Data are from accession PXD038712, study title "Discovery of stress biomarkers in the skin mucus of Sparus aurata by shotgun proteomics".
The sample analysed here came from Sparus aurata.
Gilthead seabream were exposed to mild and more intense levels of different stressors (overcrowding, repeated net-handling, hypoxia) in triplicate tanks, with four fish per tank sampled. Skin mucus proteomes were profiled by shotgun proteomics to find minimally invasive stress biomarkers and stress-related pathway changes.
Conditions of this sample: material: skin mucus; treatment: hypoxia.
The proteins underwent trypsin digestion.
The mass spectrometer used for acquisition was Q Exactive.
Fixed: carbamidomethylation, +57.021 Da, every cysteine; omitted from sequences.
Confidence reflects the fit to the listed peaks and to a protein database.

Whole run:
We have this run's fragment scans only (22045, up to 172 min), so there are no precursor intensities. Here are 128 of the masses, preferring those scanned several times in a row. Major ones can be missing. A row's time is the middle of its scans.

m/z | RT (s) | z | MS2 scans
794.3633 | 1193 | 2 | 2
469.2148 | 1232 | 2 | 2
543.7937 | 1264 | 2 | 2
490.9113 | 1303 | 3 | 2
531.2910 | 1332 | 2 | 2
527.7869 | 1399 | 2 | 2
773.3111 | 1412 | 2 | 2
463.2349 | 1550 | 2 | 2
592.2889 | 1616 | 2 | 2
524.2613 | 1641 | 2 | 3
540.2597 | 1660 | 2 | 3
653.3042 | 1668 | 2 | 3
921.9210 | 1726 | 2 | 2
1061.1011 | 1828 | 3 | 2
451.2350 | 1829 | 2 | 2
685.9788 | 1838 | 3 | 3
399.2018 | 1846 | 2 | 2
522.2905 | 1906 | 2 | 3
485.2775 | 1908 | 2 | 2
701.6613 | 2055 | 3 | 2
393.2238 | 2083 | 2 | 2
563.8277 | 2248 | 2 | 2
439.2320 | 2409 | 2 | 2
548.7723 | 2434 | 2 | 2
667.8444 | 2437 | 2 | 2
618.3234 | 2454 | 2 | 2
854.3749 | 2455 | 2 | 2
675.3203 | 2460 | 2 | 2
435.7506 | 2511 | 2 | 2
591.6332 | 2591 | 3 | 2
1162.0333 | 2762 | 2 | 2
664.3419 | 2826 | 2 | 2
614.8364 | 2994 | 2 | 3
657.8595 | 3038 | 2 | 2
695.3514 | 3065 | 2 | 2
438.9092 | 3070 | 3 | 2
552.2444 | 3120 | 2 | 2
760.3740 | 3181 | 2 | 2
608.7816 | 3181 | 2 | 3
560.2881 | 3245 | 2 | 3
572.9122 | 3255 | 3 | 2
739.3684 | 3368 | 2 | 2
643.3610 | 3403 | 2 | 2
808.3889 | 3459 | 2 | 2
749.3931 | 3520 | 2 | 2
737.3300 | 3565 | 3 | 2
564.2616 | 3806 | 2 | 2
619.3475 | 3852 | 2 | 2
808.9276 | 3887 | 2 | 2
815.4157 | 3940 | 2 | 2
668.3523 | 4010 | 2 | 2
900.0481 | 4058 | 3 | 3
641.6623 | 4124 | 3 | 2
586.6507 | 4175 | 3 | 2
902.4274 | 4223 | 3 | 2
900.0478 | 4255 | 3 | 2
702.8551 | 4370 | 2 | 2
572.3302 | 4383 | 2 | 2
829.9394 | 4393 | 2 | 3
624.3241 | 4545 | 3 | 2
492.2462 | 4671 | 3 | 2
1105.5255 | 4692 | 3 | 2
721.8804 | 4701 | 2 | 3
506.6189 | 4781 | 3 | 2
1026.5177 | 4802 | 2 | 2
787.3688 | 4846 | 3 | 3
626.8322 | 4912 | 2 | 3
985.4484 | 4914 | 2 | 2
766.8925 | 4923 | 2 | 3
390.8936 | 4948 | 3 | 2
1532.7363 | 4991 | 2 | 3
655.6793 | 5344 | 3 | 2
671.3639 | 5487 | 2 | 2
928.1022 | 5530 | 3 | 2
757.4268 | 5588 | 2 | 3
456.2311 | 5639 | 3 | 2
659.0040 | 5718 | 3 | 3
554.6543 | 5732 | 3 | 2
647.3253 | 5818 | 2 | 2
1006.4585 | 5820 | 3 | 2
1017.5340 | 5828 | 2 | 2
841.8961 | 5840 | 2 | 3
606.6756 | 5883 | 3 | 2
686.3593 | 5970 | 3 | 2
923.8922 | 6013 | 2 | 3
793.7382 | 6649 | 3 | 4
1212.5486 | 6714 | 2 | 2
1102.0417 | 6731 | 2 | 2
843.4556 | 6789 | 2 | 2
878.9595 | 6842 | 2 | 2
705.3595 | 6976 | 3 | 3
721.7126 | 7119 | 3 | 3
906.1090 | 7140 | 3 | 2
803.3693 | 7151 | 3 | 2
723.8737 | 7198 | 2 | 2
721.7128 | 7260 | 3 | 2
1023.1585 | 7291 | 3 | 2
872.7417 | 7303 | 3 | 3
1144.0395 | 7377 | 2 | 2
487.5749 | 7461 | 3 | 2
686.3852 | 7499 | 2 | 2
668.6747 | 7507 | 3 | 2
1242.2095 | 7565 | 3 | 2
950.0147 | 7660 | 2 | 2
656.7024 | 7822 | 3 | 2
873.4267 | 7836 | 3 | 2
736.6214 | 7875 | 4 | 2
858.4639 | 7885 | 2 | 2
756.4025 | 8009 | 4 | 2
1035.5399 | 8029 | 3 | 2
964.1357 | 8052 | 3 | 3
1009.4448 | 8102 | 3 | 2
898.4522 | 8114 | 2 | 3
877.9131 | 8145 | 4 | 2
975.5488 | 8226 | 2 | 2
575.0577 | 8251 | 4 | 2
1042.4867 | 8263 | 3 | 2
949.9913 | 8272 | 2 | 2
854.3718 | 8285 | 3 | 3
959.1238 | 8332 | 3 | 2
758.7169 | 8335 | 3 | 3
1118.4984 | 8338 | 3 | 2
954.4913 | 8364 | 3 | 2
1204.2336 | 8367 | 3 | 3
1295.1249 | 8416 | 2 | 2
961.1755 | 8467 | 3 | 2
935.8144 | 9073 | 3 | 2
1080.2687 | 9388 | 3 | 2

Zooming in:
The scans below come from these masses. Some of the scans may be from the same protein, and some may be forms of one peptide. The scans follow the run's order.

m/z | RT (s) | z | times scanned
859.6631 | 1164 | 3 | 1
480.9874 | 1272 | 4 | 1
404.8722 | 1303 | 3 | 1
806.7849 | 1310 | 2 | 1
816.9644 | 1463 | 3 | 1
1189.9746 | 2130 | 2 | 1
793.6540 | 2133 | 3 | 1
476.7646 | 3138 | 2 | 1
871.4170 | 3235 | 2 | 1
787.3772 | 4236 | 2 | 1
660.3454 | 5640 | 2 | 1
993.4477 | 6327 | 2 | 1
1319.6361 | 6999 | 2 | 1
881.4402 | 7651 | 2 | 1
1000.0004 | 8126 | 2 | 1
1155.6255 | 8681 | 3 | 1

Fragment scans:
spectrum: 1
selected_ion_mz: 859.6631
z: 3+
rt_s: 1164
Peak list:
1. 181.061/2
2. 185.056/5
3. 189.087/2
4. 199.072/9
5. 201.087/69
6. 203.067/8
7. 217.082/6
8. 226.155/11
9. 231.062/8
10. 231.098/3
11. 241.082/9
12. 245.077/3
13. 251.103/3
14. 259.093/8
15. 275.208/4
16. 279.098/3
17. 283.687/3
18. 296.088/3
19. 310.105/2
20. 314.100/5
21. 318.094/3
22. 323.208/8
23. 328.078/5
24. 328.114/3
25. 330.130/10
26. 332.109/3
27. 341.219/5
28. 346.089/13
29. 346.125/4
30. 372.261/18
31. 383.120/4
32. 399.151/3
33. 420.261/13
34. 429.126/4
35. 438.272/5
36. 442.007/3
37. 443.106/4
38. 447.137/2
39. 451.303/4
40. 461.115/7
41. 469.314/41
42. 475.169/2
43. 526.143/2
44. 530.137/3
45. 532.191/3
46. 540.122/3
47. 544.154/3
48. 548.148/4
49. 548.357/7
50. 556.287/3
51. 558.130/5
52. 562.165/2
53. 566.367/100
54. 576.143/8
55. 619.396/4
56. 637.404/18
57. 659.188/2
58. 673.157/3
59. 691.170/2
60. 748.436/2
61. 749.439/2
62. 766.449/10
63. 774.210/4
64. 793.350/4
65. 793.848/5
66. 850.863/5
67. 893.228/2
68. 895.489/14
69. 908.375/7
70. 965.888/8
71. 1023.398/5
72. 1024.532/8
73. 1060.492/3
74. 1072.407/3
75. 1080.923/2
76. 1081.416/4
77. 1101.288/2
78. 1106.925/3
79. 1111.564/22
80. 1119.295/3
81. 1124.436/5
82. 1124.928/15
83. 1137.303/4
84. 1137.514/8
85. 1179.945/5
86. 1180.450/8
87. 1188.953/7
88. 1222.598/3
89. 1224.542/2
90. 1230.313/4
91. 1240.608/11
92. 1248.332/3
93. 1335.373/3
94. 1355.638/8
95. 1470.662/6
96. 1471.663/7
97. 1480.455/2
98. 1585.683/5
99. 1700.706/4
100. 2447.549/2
What each peak is: 275.21 -> y2 +KK; 372.26 -> y3 +P; 469.31 -> y4 +P; 566.37 -> y5 +P; 283.69 -> y5++; 637.40 -> y6 +A; 766.45 -> y7 +E; 895.49 -> y8 +E; 1024.53 -> y9 +E; 1111.56 -> y10 +S; 556.29 -> y10++; 1240.61 -> y11 +E; 1355.64 -> y12 +D; 1470.66 -> y13 +D; 1585.68 -> y14 +D; 793.35 -> y14++; 1700.71 -> y15 +D; 850.86 -> y15++; 908.38 -> y16++ +D; 965.89 -> y17++ +D; 1023.40 -> y18++ +D; 1080.92 -> y19++ +D; 1124.44 -> y20++ +S; 1188.95 -> y21++ +E; 201.09 -> b2 +AE; 330.13 -> b3 +E; 532.19 -> b5 +SD; 451.30 -> y4-H2O; 748.44 -> y7-H2O; 1222.60 -> y11-H2O; 1072.41 -> y19-NH3++; 1179.95 -> y21-H2O++; 1180.45 -> y21-NH3++; 399.15 -> b4-H2O; 185.06 -> int(SD-H2O); 189.09 -> int(ES-CO); 199.07 -> int(ES-H2O); 203.07 -> int(SD); 217.08 -> int(ES); 226.16 -> int(PK); 231.06 -> int(DD); 231.10 -> int(EE-CO); 241.08 -> int(EE-H2O); 245.08 -> int(DE); 259.09 -> int(EE); 314.10 -> int(ESD-H2O); 318.09 -> int(SDD); 323.21 -> int(PPK); 328.11 -> int(EES-H2O); 332.11 -> int(ESD); 346.09 -> int(DDD); 346.13 -> int(EES); 420.26 -> int(PPPK); 447.14 -> int(ESDD); 461.12 -> int(DDDD); 475.17 -> int(ESEE); 793.85 -> y14++ iso1; 1081.42 -> y19++ iso1; 1471.66 -> y13 iso1
What it could be:
1. AEESDDDDDDDDESEEEAPPPKK 99%
Source protein: Nucleolin (ncl, A0A671Z3U5)

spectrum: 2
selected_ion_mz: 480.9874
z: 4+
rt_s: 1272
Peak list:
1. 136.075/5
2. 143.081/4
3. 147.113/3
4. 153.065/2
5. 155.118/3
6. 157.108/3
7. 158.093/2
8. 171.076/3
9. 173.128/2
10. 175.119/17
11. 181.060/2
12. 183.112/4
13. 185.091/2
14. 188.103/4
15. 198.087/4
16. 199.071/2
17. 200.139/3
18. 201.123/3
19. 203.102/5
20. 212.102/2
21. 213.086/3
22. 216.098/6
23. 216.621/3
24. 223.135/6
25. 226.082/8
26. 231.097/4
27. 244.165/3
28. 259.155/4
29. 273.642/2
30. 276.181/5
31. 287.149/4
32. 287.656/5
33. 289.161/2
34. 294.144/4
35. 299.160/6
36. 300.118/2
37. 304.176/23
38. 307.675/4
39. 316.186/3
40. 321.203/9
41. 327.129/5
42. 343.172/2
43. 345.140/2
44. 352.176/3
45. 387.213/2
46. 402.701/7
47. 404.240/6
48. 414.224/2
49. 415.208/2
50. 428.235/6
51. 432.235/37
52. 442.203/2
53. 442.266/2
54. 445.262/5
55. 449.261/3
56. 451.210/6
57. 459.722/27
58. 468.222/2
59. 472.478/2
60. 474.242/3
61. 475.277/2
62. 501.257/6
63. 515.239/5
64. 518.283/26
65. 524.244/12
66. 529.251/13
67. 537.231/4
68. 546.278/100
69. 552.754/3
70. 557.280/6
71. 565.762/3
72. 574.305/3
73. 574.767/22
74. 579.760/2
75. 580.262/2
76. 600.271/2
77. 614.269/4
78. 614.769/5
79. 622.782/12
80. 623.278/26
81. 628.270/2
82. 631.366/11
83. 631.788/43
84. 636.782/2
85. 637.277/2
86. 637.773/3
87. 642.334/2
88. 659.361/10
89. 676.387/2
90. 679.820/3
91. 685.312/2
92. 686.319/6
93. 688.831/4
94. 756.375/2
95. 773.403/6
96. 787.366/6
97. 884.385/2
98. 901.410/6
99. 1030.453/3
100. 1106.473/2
What each peak is: 175.12 -> y1 +R; 445.26 -> y3 +NR; 223.14 -> y3++; 574.31 -> y4 +E; 287.66 -> y4++; 352.18 -> y5++ +E; 402.70 -> y6++ +T; 459.72 -> y7++ +N; 524.24 -> y8++ +E; 574.77 -> y9++ +T; 631.79 -> y10++ +N; 304.18 -> b2 +RF; 432.24 -> b3 +Q; 216.62 -> b3++; 546.28 -> b4 +N; 273.64 -> b4++; 659.36 -> b5 +I; 773.40 -> b6 +N; 157.11 -> y1-H2O; 158.09 -> y1-NH3; 428.24 -> y3-NH3; 557.28 -> y4-NH3; 686.32 -> y5-NH3; 343.17 -> y5-H2O++; 787.37 -> y6-NH3; 901.41 -> y7-NH3; 451.21 -> y7-NH3++; 1030.45 -> y8-NH3; 515.24 -> y8-H2O++; 565.76 -> y9-H2O++; 622.78 -> y10-H2O++; 623.28 -> y10-NH3++; 679.82 -> y11-NH3++; 287.15 -> b2-NH3; 414.22 -> b3-H2O; 415.21 -> b3-NH3; 529.25 -> b4-NH3; 642.33 -> b5-NH3; 756.38 -> b6-NH3; 276.18 -> a2; 404.24 -> a3; 518.28 -> a4; 631.37 -> a5; 188.10 -> int(NT-CO); 198.09 -> int(NT-H2O); 203.10 -> int(TE-CO); 213.09 -> int(TE-H2O); 216.10 -> int(NT); 231.10 -> int(TE); 327.13 -> int(NTE-H2O); 345.14 -> int(NTE)
What it could be:
1. RFQNINTENTEENRR 99%
Source protein: Fructose-bisphosphate aldolase (ALDOA, A0A671VEZ0)

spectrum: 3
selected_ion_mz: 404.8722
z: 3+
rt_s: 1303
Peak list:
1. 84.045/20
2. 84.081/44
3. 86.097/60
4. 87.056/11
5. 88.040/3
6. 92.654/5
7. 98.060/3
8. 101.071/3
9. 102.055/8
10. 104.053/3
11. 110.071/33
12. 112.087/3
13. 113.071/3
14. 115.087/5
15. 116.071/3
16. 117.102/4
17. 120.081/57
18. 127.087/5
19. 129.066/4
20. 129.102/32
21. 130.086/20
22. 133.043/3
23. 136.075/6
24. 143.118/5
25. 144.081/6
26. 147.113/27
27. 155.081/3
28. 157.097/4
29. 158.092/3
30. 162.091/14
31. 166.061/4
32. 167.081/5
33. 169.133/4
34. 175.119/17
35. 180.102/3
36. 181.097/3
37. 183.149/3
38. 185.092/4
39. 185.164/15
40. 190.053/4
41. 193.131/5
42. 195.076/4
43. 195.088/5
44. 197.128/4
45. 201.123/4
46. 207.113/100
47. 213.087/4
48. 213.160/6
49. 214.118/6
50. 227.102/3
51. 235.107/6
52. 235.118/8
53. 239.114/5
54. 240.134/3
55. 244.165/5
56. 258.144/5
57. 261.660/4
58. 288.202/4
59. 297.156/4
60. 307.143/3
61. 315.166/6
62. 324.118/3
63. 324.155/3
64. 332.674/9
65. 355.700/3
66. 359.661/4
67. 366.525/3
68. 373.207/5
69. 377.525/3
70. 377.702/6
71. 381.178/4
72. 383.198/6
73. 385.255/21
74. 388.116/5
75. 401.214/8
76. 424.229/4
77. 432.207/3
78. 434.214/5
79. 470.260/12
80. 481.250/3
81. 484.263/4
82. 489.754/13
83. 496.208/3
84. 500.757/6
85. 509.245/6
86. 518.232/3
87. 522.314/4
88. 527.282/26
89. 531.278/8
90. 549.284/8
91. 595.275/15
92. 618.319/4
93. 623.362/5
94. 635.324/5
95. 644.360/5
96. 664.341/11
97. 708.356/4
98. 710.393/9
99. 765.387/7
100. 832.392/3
What each peak is: 147.11 -> y1 +K; 373.21 -> y3 +PE; 470.26 -> y4 +P; 527.28 -> y5 +G; 664.34 -> y6 +H; 332.67 -> y6++; 765.39 -> y7 +T; 383.20 -> y7++; 489.75 -> y10++ +GGV; 235.11 -> b2 +SF; 129.10 -> y1-H2O; 130.09 -> y1-NH3; 258.14 -> y2-H2O; 207.11 -> a2; 214.12 -> int(GGV); 315.17 -> int(GGVT); 324.16 -> int(PPE); 381.18 -> int(GPPE); 84.05 -> immonium E-H2O; 84.08 -> immonium K-NH3; 102.06 -> immonium E; 110.07 -> immonium H; 120.08 -> immonium F
What it could be:
1. SFGGVTHGPPEK 99%
Source protein: Very long-chain specific acyl-CoA dehydrogenase, mitochondrial (ACADVL, A0A671WET0)
Probably mixed in: EEM(ox)PSTHPIR (3+), giving 175.12 -> y1; 288.20 -> y2; 385.26 -> y3; 522.31 -> y4; 623.36 -> y5; 710.39 -> y6

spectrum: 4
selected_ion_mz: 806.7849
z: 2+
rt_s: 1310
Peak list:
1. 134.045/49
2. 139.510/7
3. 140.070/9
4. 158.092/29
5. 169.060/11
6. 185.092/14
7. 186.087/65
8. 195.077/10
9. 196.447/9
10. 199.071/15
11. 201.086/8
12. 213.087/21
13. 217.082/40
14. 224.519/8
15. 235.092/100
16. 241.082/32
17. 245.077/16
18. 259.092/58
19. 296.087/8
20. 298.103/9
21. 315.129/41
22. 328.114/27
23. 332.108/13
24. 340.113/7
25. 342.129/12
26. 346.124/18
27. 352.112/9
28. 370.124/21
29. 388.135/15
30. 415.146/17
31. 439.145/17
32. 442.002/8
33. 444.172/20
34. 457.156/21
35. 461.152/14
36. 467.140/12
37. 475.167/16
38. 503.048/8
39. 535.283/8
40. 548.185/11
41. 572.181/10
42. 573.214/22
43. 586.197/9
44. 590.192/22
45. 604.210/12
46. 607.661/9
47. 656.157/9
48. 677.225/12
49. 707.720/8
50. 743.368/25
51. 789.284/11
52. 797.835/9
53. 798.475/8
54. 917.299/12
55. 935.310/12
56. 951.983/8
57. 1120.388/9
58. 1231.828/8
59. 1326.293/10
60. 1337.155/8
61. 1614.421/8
What each peak is: 134.05 -> y1 +D; 235.09 -> y2 +T; 186.09 -> b2 +NA; 315.13 -> b3 +E; 444.17 -> b4 +E; 573.21 -> b5 +E; 789.28 -> b7 +SE; 1120.39 -> b10 +SDE; 217.08 -> y2-H2O; 346.12 -> y3-H2O; 475.17 -> y4-H2O; 604.21 -> y5-H2O; 935.31 -> y8-H2O; 169.06 -> b2-NH3; 298.10 -> b3-NH3; 158.09 -> a2; 201.09 -> int(AE); 241.08 -> int(EE-H2O); 245.08 -> int(DE); 259.09 -> int(EE); 332.11 -> int(ESD); 370.12 -> int(EEE-H2O); 388.14 -> int(EEE); 461.15 -> int(ESDE)
What it could be:
1. NAEEESESDEEETD 99%
Source protein: Basic leucine zipper and W2 domains 1a (BZW1, A0A671YUH8)

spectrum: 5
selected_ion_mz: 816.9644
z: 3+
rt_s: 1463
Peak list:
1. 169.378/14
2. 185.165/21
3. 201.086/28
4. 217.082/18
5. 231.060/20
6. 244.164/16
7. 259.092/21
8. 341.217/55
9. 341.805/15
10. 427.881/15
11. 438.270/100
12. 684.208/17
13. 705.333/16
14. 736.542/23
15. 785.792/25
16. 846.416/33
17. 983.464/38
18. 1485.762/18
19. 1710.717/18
Against scan 1, this peptide measures about 128.10 Da lighter. Recurring here: scan 1's b2. Moved by the same mass: scan 1's y3 to 244.16 (y2 here), y4 to 341.22 (y3 here), y5 to 438.27 (y4 here), y10 to 983.46 (y9 here).
What each peak is: 244.16 -> y2 +PK; 341.22 -> y3 +P; 438.27 -> y4 +P; 983.46 -> y9; 201.09 -> b2 +AE; 217.08 -> int(ES); 231.06 -> int(DD); 259.09 -> int(EE)
What it could be:
1. AEESDDDDDDDDESEEEAPPPK 60%
Source protein: Nucleolin (ncl, A0A671Z3U5), if the peptide is right

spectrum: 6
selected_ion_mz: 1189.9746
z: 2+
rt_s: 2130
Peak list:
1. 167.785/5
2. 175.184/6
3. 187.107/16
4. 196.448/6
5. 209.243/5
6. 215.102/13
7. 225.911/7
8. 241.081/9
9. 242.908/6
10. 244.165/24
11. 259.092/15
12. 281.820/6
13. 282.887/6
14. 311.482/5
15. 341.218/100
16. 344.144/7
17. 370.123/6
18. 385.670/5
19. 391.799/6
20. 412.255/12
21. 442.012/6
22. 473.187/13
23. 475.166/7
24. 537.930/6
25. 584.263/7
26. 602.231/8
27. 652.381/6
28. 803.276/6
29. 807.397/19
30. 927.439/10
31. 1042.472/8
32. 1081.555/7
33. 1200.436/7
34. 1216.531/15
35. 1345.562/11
What each peak is: 244.17 -> y2 +PK; 341.22 -> y3 +P; 412.26 -> y4 +A; 927.44 -> y9; 1042.47 -> y10 +D; 1216.53 -> y12 +SS; 1345.56 -> y13 +E; 215.10 -> b2 +DV; 344.14 -> b3 +E; 473.19 -> b4 +E; 602.23 -> b5 +E; 187.11 -> a2; 241.08 -> int(EE-H2O); 259.09 -> int(EE); 475.17 -> int(EEES)
What it could be:
1. DVEEESSEEESSDGEEEAAPPK 99%
Source protein: Nucleolin (ncl, A0A671Z3U5)

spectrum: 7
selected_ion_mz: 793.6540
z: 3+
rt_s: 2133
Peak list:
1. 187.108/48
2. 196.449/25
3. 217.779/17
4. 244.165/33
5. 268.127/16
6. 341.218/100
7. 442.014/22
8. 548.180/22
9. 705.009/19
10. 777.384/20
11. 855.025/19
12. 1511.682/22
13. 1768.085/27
What each peak is: 244.17 -> y2 +PK; 341.22 -> y3 +P; 187.11 -> a2
What it could be:
1. DVEEESSEEESSDGEEEAAPPK 60%
Source protein: Nucleolin (ncl, A0A671Z3U5), if the peptide is right

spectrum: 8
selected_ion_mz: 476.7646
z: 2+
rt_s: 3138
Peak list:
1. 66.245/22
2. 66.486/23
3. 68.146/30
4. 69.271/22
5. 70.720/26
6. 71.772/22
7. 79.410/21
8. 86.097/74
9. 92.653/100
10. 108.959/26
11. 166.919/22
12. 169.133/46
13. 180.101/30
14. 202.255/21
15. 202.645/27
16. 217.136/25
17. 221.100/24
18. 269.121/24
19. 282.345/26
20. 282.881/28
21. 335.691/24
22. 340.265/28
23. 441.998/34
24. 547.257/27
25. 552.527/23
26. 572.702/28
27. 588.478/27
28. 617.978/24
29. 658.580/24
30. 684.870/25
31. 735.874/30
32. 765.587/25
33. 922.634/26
What each peak is: 340.27 -> b3 +LLL; 86.10 -> immonium L/I
What it could be:
1. LLLGHEDR 60%
Source protein: non-specific serine/threonine protein kinase (TRPM6, A0A671VZ01), if the peptide is right

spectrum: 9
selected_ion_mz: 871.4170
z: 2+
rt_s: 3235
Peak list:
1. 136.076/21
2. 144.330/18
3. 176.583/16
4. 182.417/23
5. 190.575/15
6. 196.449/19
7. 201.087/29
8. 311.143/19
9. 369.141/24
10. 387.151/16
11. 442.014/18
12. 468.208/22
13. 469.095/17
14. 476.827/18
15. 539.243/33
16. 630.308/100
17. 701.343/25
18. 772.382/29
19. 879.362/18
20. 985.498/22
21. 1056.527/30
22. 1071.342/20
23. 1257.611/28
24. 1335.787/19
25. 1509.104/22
What each peak is: 630.31 -> y6; 701.34 -> y7 +A; 772.38 -> y8 +A; 985.50 -> y11 +AAA; 1056.53 -> y12 +A; 387.15 -> b4; 369.14 -> b4-H2O; 468.21 -> b5-H2O; 539.24 -> b6-H2O; 201.09 -> int(EA)
What it could be:
1. EGEAVAEAAAAAAPEGEAK 90%
Source protein: MARCKS-like 1a (marcksl1a, A0A671WFJ7)

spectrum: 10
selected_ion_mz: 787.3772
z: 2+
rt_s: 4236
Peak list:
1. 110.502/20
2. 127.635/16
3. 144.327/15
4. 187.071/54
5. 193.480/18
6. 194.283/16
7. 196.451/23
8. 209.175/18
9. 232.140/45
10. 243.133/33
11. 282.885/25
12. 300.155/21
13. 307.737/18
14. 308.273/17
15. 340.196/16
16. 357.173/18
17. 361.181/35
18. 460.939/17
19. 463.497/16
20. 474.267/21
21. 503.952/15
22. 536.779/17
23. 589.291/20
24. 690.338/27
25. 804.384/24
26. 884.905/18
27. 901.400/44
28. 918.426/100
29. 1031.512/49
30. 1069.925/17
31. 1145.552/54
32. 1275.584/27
What each peak is: 232.14 -> y2 +GR; 361.18 -> y3 +E; 474.27 -> y4 +I; 589.29 -> y5 +D; 690.34 -> y6 +T; 804.38 -> y7 +N; 918.43 -> y8 +N; 1031.51 -> y9 +L; 1145.55 -> y10 +N; 187.07 -> b2 +DA; 300.16 -> b3 +L; 901.40 -> y8-NH3; 243.13 -> int(LE); 357.17 -> int(LEN)
What it could be:
1. DALENLNNTDIEGR 99%
Source protein: Nucleolin (ncl, A0A671Z3U5)

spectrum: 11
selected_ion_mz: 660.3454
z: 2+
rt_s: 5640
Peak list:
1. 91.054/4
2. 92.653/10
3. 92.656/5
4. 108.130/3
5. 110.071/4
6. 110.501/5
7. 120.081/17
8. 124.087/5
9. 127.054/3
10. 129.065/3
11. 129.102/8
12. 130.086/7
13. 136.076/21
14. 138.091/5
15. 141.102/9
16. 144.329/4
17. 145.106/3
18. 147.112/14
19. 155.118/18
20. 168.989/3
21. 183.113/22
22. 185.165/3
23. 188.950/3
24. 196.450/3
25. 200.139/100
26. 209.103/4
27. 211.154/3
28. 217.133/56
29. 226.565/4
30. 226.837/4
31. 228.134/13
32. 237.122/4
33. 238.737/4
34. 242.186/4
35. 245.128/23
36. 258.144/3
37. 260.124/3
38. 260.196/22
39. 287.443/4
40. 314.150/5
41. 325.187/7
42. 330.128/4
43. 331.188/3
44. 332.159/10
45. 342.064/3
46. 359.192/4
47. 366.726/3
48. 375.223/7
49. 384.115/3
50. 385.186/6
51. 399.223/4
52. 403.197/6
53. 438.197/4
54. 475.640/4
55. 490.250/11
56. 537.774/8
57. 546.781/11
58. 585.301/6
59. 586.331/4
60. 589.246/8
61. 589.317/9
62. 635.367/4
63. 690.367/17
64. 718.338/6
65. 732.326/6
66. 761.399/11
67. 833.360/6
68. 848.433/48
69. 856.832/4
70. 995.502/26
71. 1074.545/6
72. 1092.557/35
What each peak is: 147.11 -> y1 +K; 260.20 -> y2 +L; 375.22 -> y3 +D; 490.25 -> y4 +D; 589.32 -> y5 +V; 690.37 -> y6 +T; 761.40 -> y7 +A; 848.43 -> y8 +S; 995.50 -> y9 +F; 1092.56 -> y10 +P; 546.78 -> y10++; 228.13 -> b2 +NL; 325.19 -> b3 +P; 129.10 -> y1-H2O; 130.09 -> y1-NH3; 242.19 -> y2-H2O; 1074.55 -> y10-H2O; 537.77 -> y10-H2O++; 200.14 -> a2; 217.13 -> int(PF-CO); 245.13 -> int(PF); 260.12 -> int(SAT); 314.15 -> int(PFS-H2O); 330.13 -> int(VDD); 332.16 -> int(PFS); 359.19 -> int(SATV); 403.20 -> int(PFSA); 120.08 -> immonium F
What it could be:
1. NLPFSATVDDLK 99%
Source protein: Nucleolin (ncl, A0A671Z3U5)

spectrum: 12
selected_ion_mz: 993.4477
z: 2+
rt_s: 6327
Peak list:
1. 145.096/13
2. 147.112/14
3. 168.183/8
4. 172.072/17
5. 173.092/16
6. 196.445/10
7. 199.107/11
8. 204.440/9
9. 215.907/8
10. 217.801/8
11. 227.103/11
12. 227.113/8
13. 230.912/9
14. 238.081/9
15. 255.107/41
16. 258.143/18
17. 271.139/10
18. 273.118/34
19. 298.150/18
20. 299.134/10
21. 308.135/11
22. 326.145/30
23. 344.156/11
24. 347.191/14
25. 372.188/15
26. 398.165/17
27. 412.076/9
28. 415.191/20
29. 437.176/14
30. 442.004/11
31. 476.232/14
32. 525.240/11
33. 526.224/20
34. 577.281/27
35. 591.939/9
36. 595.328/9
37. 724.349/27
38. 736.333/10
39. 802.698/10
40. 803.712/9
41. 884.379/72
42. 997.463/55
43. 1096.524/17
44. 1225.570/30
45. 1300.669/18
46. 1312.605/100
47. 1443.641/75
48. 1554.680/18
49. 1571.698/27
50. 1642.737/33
What each peak is: 147.11 -> y1 +K; 347.19 -> y3 +AE; 476.23 -> y4 +E; 577.28 -> y5 +T; 724.35 -> y6 +F; 884.38 -> y7 +C; 997.46 -> y8 +L; 1096.52 -> y9 +V; 1225.57 -> y10 +E; 1312.61 -> y11 +S; 1443.64 -> y12 +M; 1571.70 -> y13 +Q; 1642.74 -> y14 +A; 172.07 -> b2 +GN; 273.12 -> b3 +T; 344.16 -> b4 +A; 415.19 -> b5 +A; 258.14 -> y2-H2O; 1554.68 -> y13-NH3; 255.11 -> b3-H2O; 326.15 -> b4-H2O; 398.17 -> b5-NH3; 525.24 -> b6-H2O; 526.22 -> b6-NH3; 145.10 -> int(TA-CO); 173.09 -> int(TA); 271.14 -> int(AAQ); 372.19 -> int(TAAQ)
What it could be:
1. GNTAAQMSEVLCFTEAEK 99%
Source protein: Serpin B6 (LOC115569725, A0A671Z396)

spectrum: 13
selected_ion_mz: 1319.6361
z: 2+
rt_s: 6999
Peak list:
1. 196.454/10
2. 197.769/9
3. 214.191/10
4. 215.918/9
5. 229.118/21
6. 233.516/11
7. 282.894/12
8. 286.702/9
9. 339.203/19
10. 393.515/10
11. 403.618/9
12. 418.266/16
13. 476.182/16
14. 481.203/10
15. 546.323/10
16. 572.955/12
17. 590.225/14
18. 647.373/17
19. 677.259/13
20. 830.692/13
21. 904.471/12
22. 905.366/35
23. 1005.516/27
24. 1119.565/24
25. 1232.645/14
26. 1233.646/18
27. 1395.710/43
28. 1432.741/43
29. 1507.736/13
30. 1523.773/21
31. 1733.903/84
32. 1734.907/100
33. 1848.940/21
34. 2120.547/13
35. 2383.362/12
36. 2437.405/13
What each peak is: 418.27 -> y4; 546.32 -> y5 +Q; 647.37 -> y6 +T; 904.47 -> y8 +EQ; 1005.52 -> y9 +T; 1119.57 -> y10 +N; 1232.65 -> y11 +L; 1395.71 -> y12 +Y; 1523.77 -> y13 +Q; 1733.90 -> y15 +PL; 1848.94 -> y16 +D; 229.12 -> b2 +VE; 590.23 -> b5 +SNC; 677.26 -> b6 +S; 905.37 -> b8 +LD; 339.20 -> int(PLQ); 476.18 -> int(CSLD); 1233.65 -> y11 iso1; 1734.91 -> y15 iso1
What it could be:
1. VESNCSLDPLQYLNTEQTQATVK 99%
Source protein: von Willebrand factor A domain-containing protein 5A-like (LOC115566878, A0A671W736)

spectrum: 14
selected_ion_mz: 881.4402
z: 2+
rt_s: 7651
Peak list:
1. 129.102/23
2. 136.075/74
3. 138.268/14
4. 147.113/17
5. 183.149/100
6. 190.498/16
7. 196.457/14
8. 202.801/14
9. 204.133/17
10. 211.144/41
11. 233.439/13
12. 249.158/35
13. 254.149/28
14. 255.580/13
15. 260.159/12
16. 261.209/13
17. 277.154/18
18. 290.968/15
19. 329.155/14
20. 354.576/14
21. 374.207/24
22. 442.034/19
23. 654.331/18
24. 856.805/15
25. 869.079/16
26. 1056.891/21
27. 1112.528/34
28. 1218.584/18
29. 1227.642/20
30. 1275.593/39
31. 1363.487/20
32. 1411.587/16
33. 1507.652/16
What each peak is: 147.11 -> y1 +K; 654.33 -> y5; 1112.53 -> y9; 1275.59 -> y10 +Y; 277.15 -> b2 +YL; 374.21 -> b3 +P; 129.10 -> y1-H2O; 249.16 -> a2; 136.08 -> immonium Y
What it could be:
1. YLPIYTDEIVNMYK 90%
Source protein: Myosin-9 (MYH9, A0A671YFK1)

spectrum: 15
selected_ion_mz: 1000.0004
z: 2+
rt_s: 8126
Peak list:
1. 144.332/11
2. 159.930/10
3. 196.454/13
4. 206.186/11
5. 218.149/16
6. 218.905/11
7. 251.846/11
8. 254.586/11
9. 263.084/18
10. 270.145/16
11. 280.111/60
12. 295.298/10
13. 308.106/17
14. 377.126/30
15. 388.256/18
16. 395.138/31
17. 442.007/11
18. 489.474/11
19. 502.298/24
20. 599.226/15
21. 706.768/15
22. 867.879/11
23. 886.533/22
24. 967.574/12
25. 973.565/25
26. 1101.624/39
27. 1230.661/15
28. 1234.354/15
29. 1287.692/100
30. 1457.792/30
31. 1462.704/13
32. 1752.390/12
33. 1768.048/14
What each peak is: 218.15 -> y2 +AK; 388.26 -> y4 +GL; 502.30 -> y5 +N; 886.53 -> y9; 973.57 -> y10 +S; 1101.62 -> y12 +GA; 1230.66 -> y13 +E; 1287.69 -> y14 +G; 1457.79 -> y16 +GI; 308.11 -> b2 +CF; 395.14 -> b3 +S; 599.23 -> b5 +FG; 377.13 -> b3-H2O; 280.11 -> a2
What it could be:
1. CFSFGIGEGASSALINGLAK 99%
Source protein: von Willebrand factor A domain-containing protein 5A-like (LOC115566878, A0A671W736)

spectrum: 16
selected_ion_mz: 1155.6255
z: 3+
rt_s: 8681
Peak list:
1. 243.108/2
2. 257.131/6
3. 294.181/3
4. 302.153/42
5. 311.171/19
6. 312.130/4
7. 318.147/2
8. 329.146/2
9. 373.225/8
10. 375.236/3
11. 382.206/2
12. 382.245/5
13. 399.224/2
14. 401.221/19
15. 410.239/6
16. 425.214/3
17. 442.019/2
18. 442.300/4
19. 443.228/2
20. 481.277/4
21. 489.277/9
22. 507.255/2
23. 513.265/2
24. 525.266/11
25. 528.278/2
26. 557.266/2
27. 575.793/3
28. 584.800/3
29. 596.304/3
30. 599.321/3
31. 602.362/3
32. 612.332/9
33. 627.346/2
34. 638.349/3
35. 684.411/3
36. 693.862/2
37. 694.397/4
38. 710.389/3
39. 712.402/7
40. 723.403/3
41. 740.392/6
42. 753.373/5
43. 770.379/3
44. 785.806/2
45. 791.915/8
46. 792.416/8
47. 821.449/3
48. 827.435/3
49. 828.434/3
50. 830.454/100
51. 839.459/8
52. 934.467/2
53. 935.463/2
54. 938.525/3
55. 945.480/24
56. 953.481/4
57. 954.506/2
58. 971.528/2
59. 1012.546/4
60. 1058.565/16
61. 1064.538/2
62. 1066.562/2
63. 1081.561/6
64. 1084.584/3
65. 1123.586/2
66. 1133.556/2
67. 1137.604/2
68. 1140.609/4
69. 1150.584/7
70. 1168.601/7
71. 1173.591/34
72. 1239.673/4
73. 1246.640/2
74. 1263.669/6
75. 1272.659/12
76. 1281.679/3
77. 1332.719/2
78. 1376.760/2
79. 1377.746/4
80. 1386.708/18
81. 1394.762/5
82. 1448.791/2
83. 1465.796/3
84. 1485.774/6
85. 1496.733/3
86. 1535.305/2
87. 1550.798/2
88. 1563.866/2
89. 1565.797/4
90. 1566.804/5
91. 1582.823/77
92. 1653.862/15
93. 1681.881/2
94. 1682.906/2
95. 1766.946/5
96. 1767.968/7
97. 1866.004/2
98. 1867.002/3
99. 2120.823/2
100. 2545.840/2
What each peak is: -
What it could be: unidentified

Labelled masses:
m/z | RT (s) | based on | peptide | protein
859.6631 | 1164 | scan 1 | AEESDDDDDDDDESEEEAPPPKK | ncl
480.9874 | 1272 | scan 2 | RFQNINTENTEENRR | ALDOA
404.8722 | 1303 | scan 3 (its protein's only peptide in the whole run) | SFGGVTHGPPEK | ACADVL (rests on one peptide)
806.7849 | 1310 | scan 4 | NAEEESESDEEETD | BZW1
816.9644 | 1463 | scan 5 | AEESDDDDDDDDESEEEAPPPK (uncertain) | ncl, if the peptide is right
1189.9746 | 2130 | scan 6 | DVEEESSEEESSDGEEEAAPPK | ncl
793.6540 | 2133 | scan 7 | DVEEESSEEESSDGEEEAAPPK (uncertain) | ncl, if the peptide is right
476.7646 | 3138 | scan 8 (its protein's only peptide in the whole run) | LLLGHEDR (uncertain) | TRPM6, if the peptide is right (rests on one peptide)
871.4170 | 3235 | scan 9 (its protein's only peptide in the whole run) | EGEAVAEAAAAAAPEGEAK | marcksl1a (rests on one peptide)
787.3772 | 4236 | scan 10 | DALENLNNTDIEGR | ncl
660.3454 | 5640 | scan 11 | NLPFSATVDDLK | ncl
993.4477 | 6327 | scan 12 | GNTAAQMSEVLCFTEAEK | Serpin B6 (A0A671Z396)
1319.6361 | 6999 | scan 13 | VESNCSLDPLQYLNTEQTQATVK | von Willebrand factor A domain-containing protein 5A-like (A0A671W736)
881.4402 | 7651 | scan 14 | YLPIYTDEIVNMYK | MYH9
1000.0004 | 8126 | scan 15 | CFSFGIGEGASSALINGLAK | von Willebrand factor A domain-containing protein 5A-like (A0A671W736)
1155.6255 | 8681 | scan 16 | not assigned | -

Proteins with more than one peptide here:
- Scans 1, 6, 10 and 11: 4 peptides of Nucleolin (ncl, A0A671Z3U5). These scans cover residues 24-45, 106-128, 364-375 and 499-512 of its 694 residues. Scans 5 and 7 may belong here too.
- Scans 13 and 15: 2 peptides of von Willebrand factor A domain-containing protein 5A-like (LOC115566878, A0A671W736). These scans cover residues 191-213 and 414-433 of its 758 residues.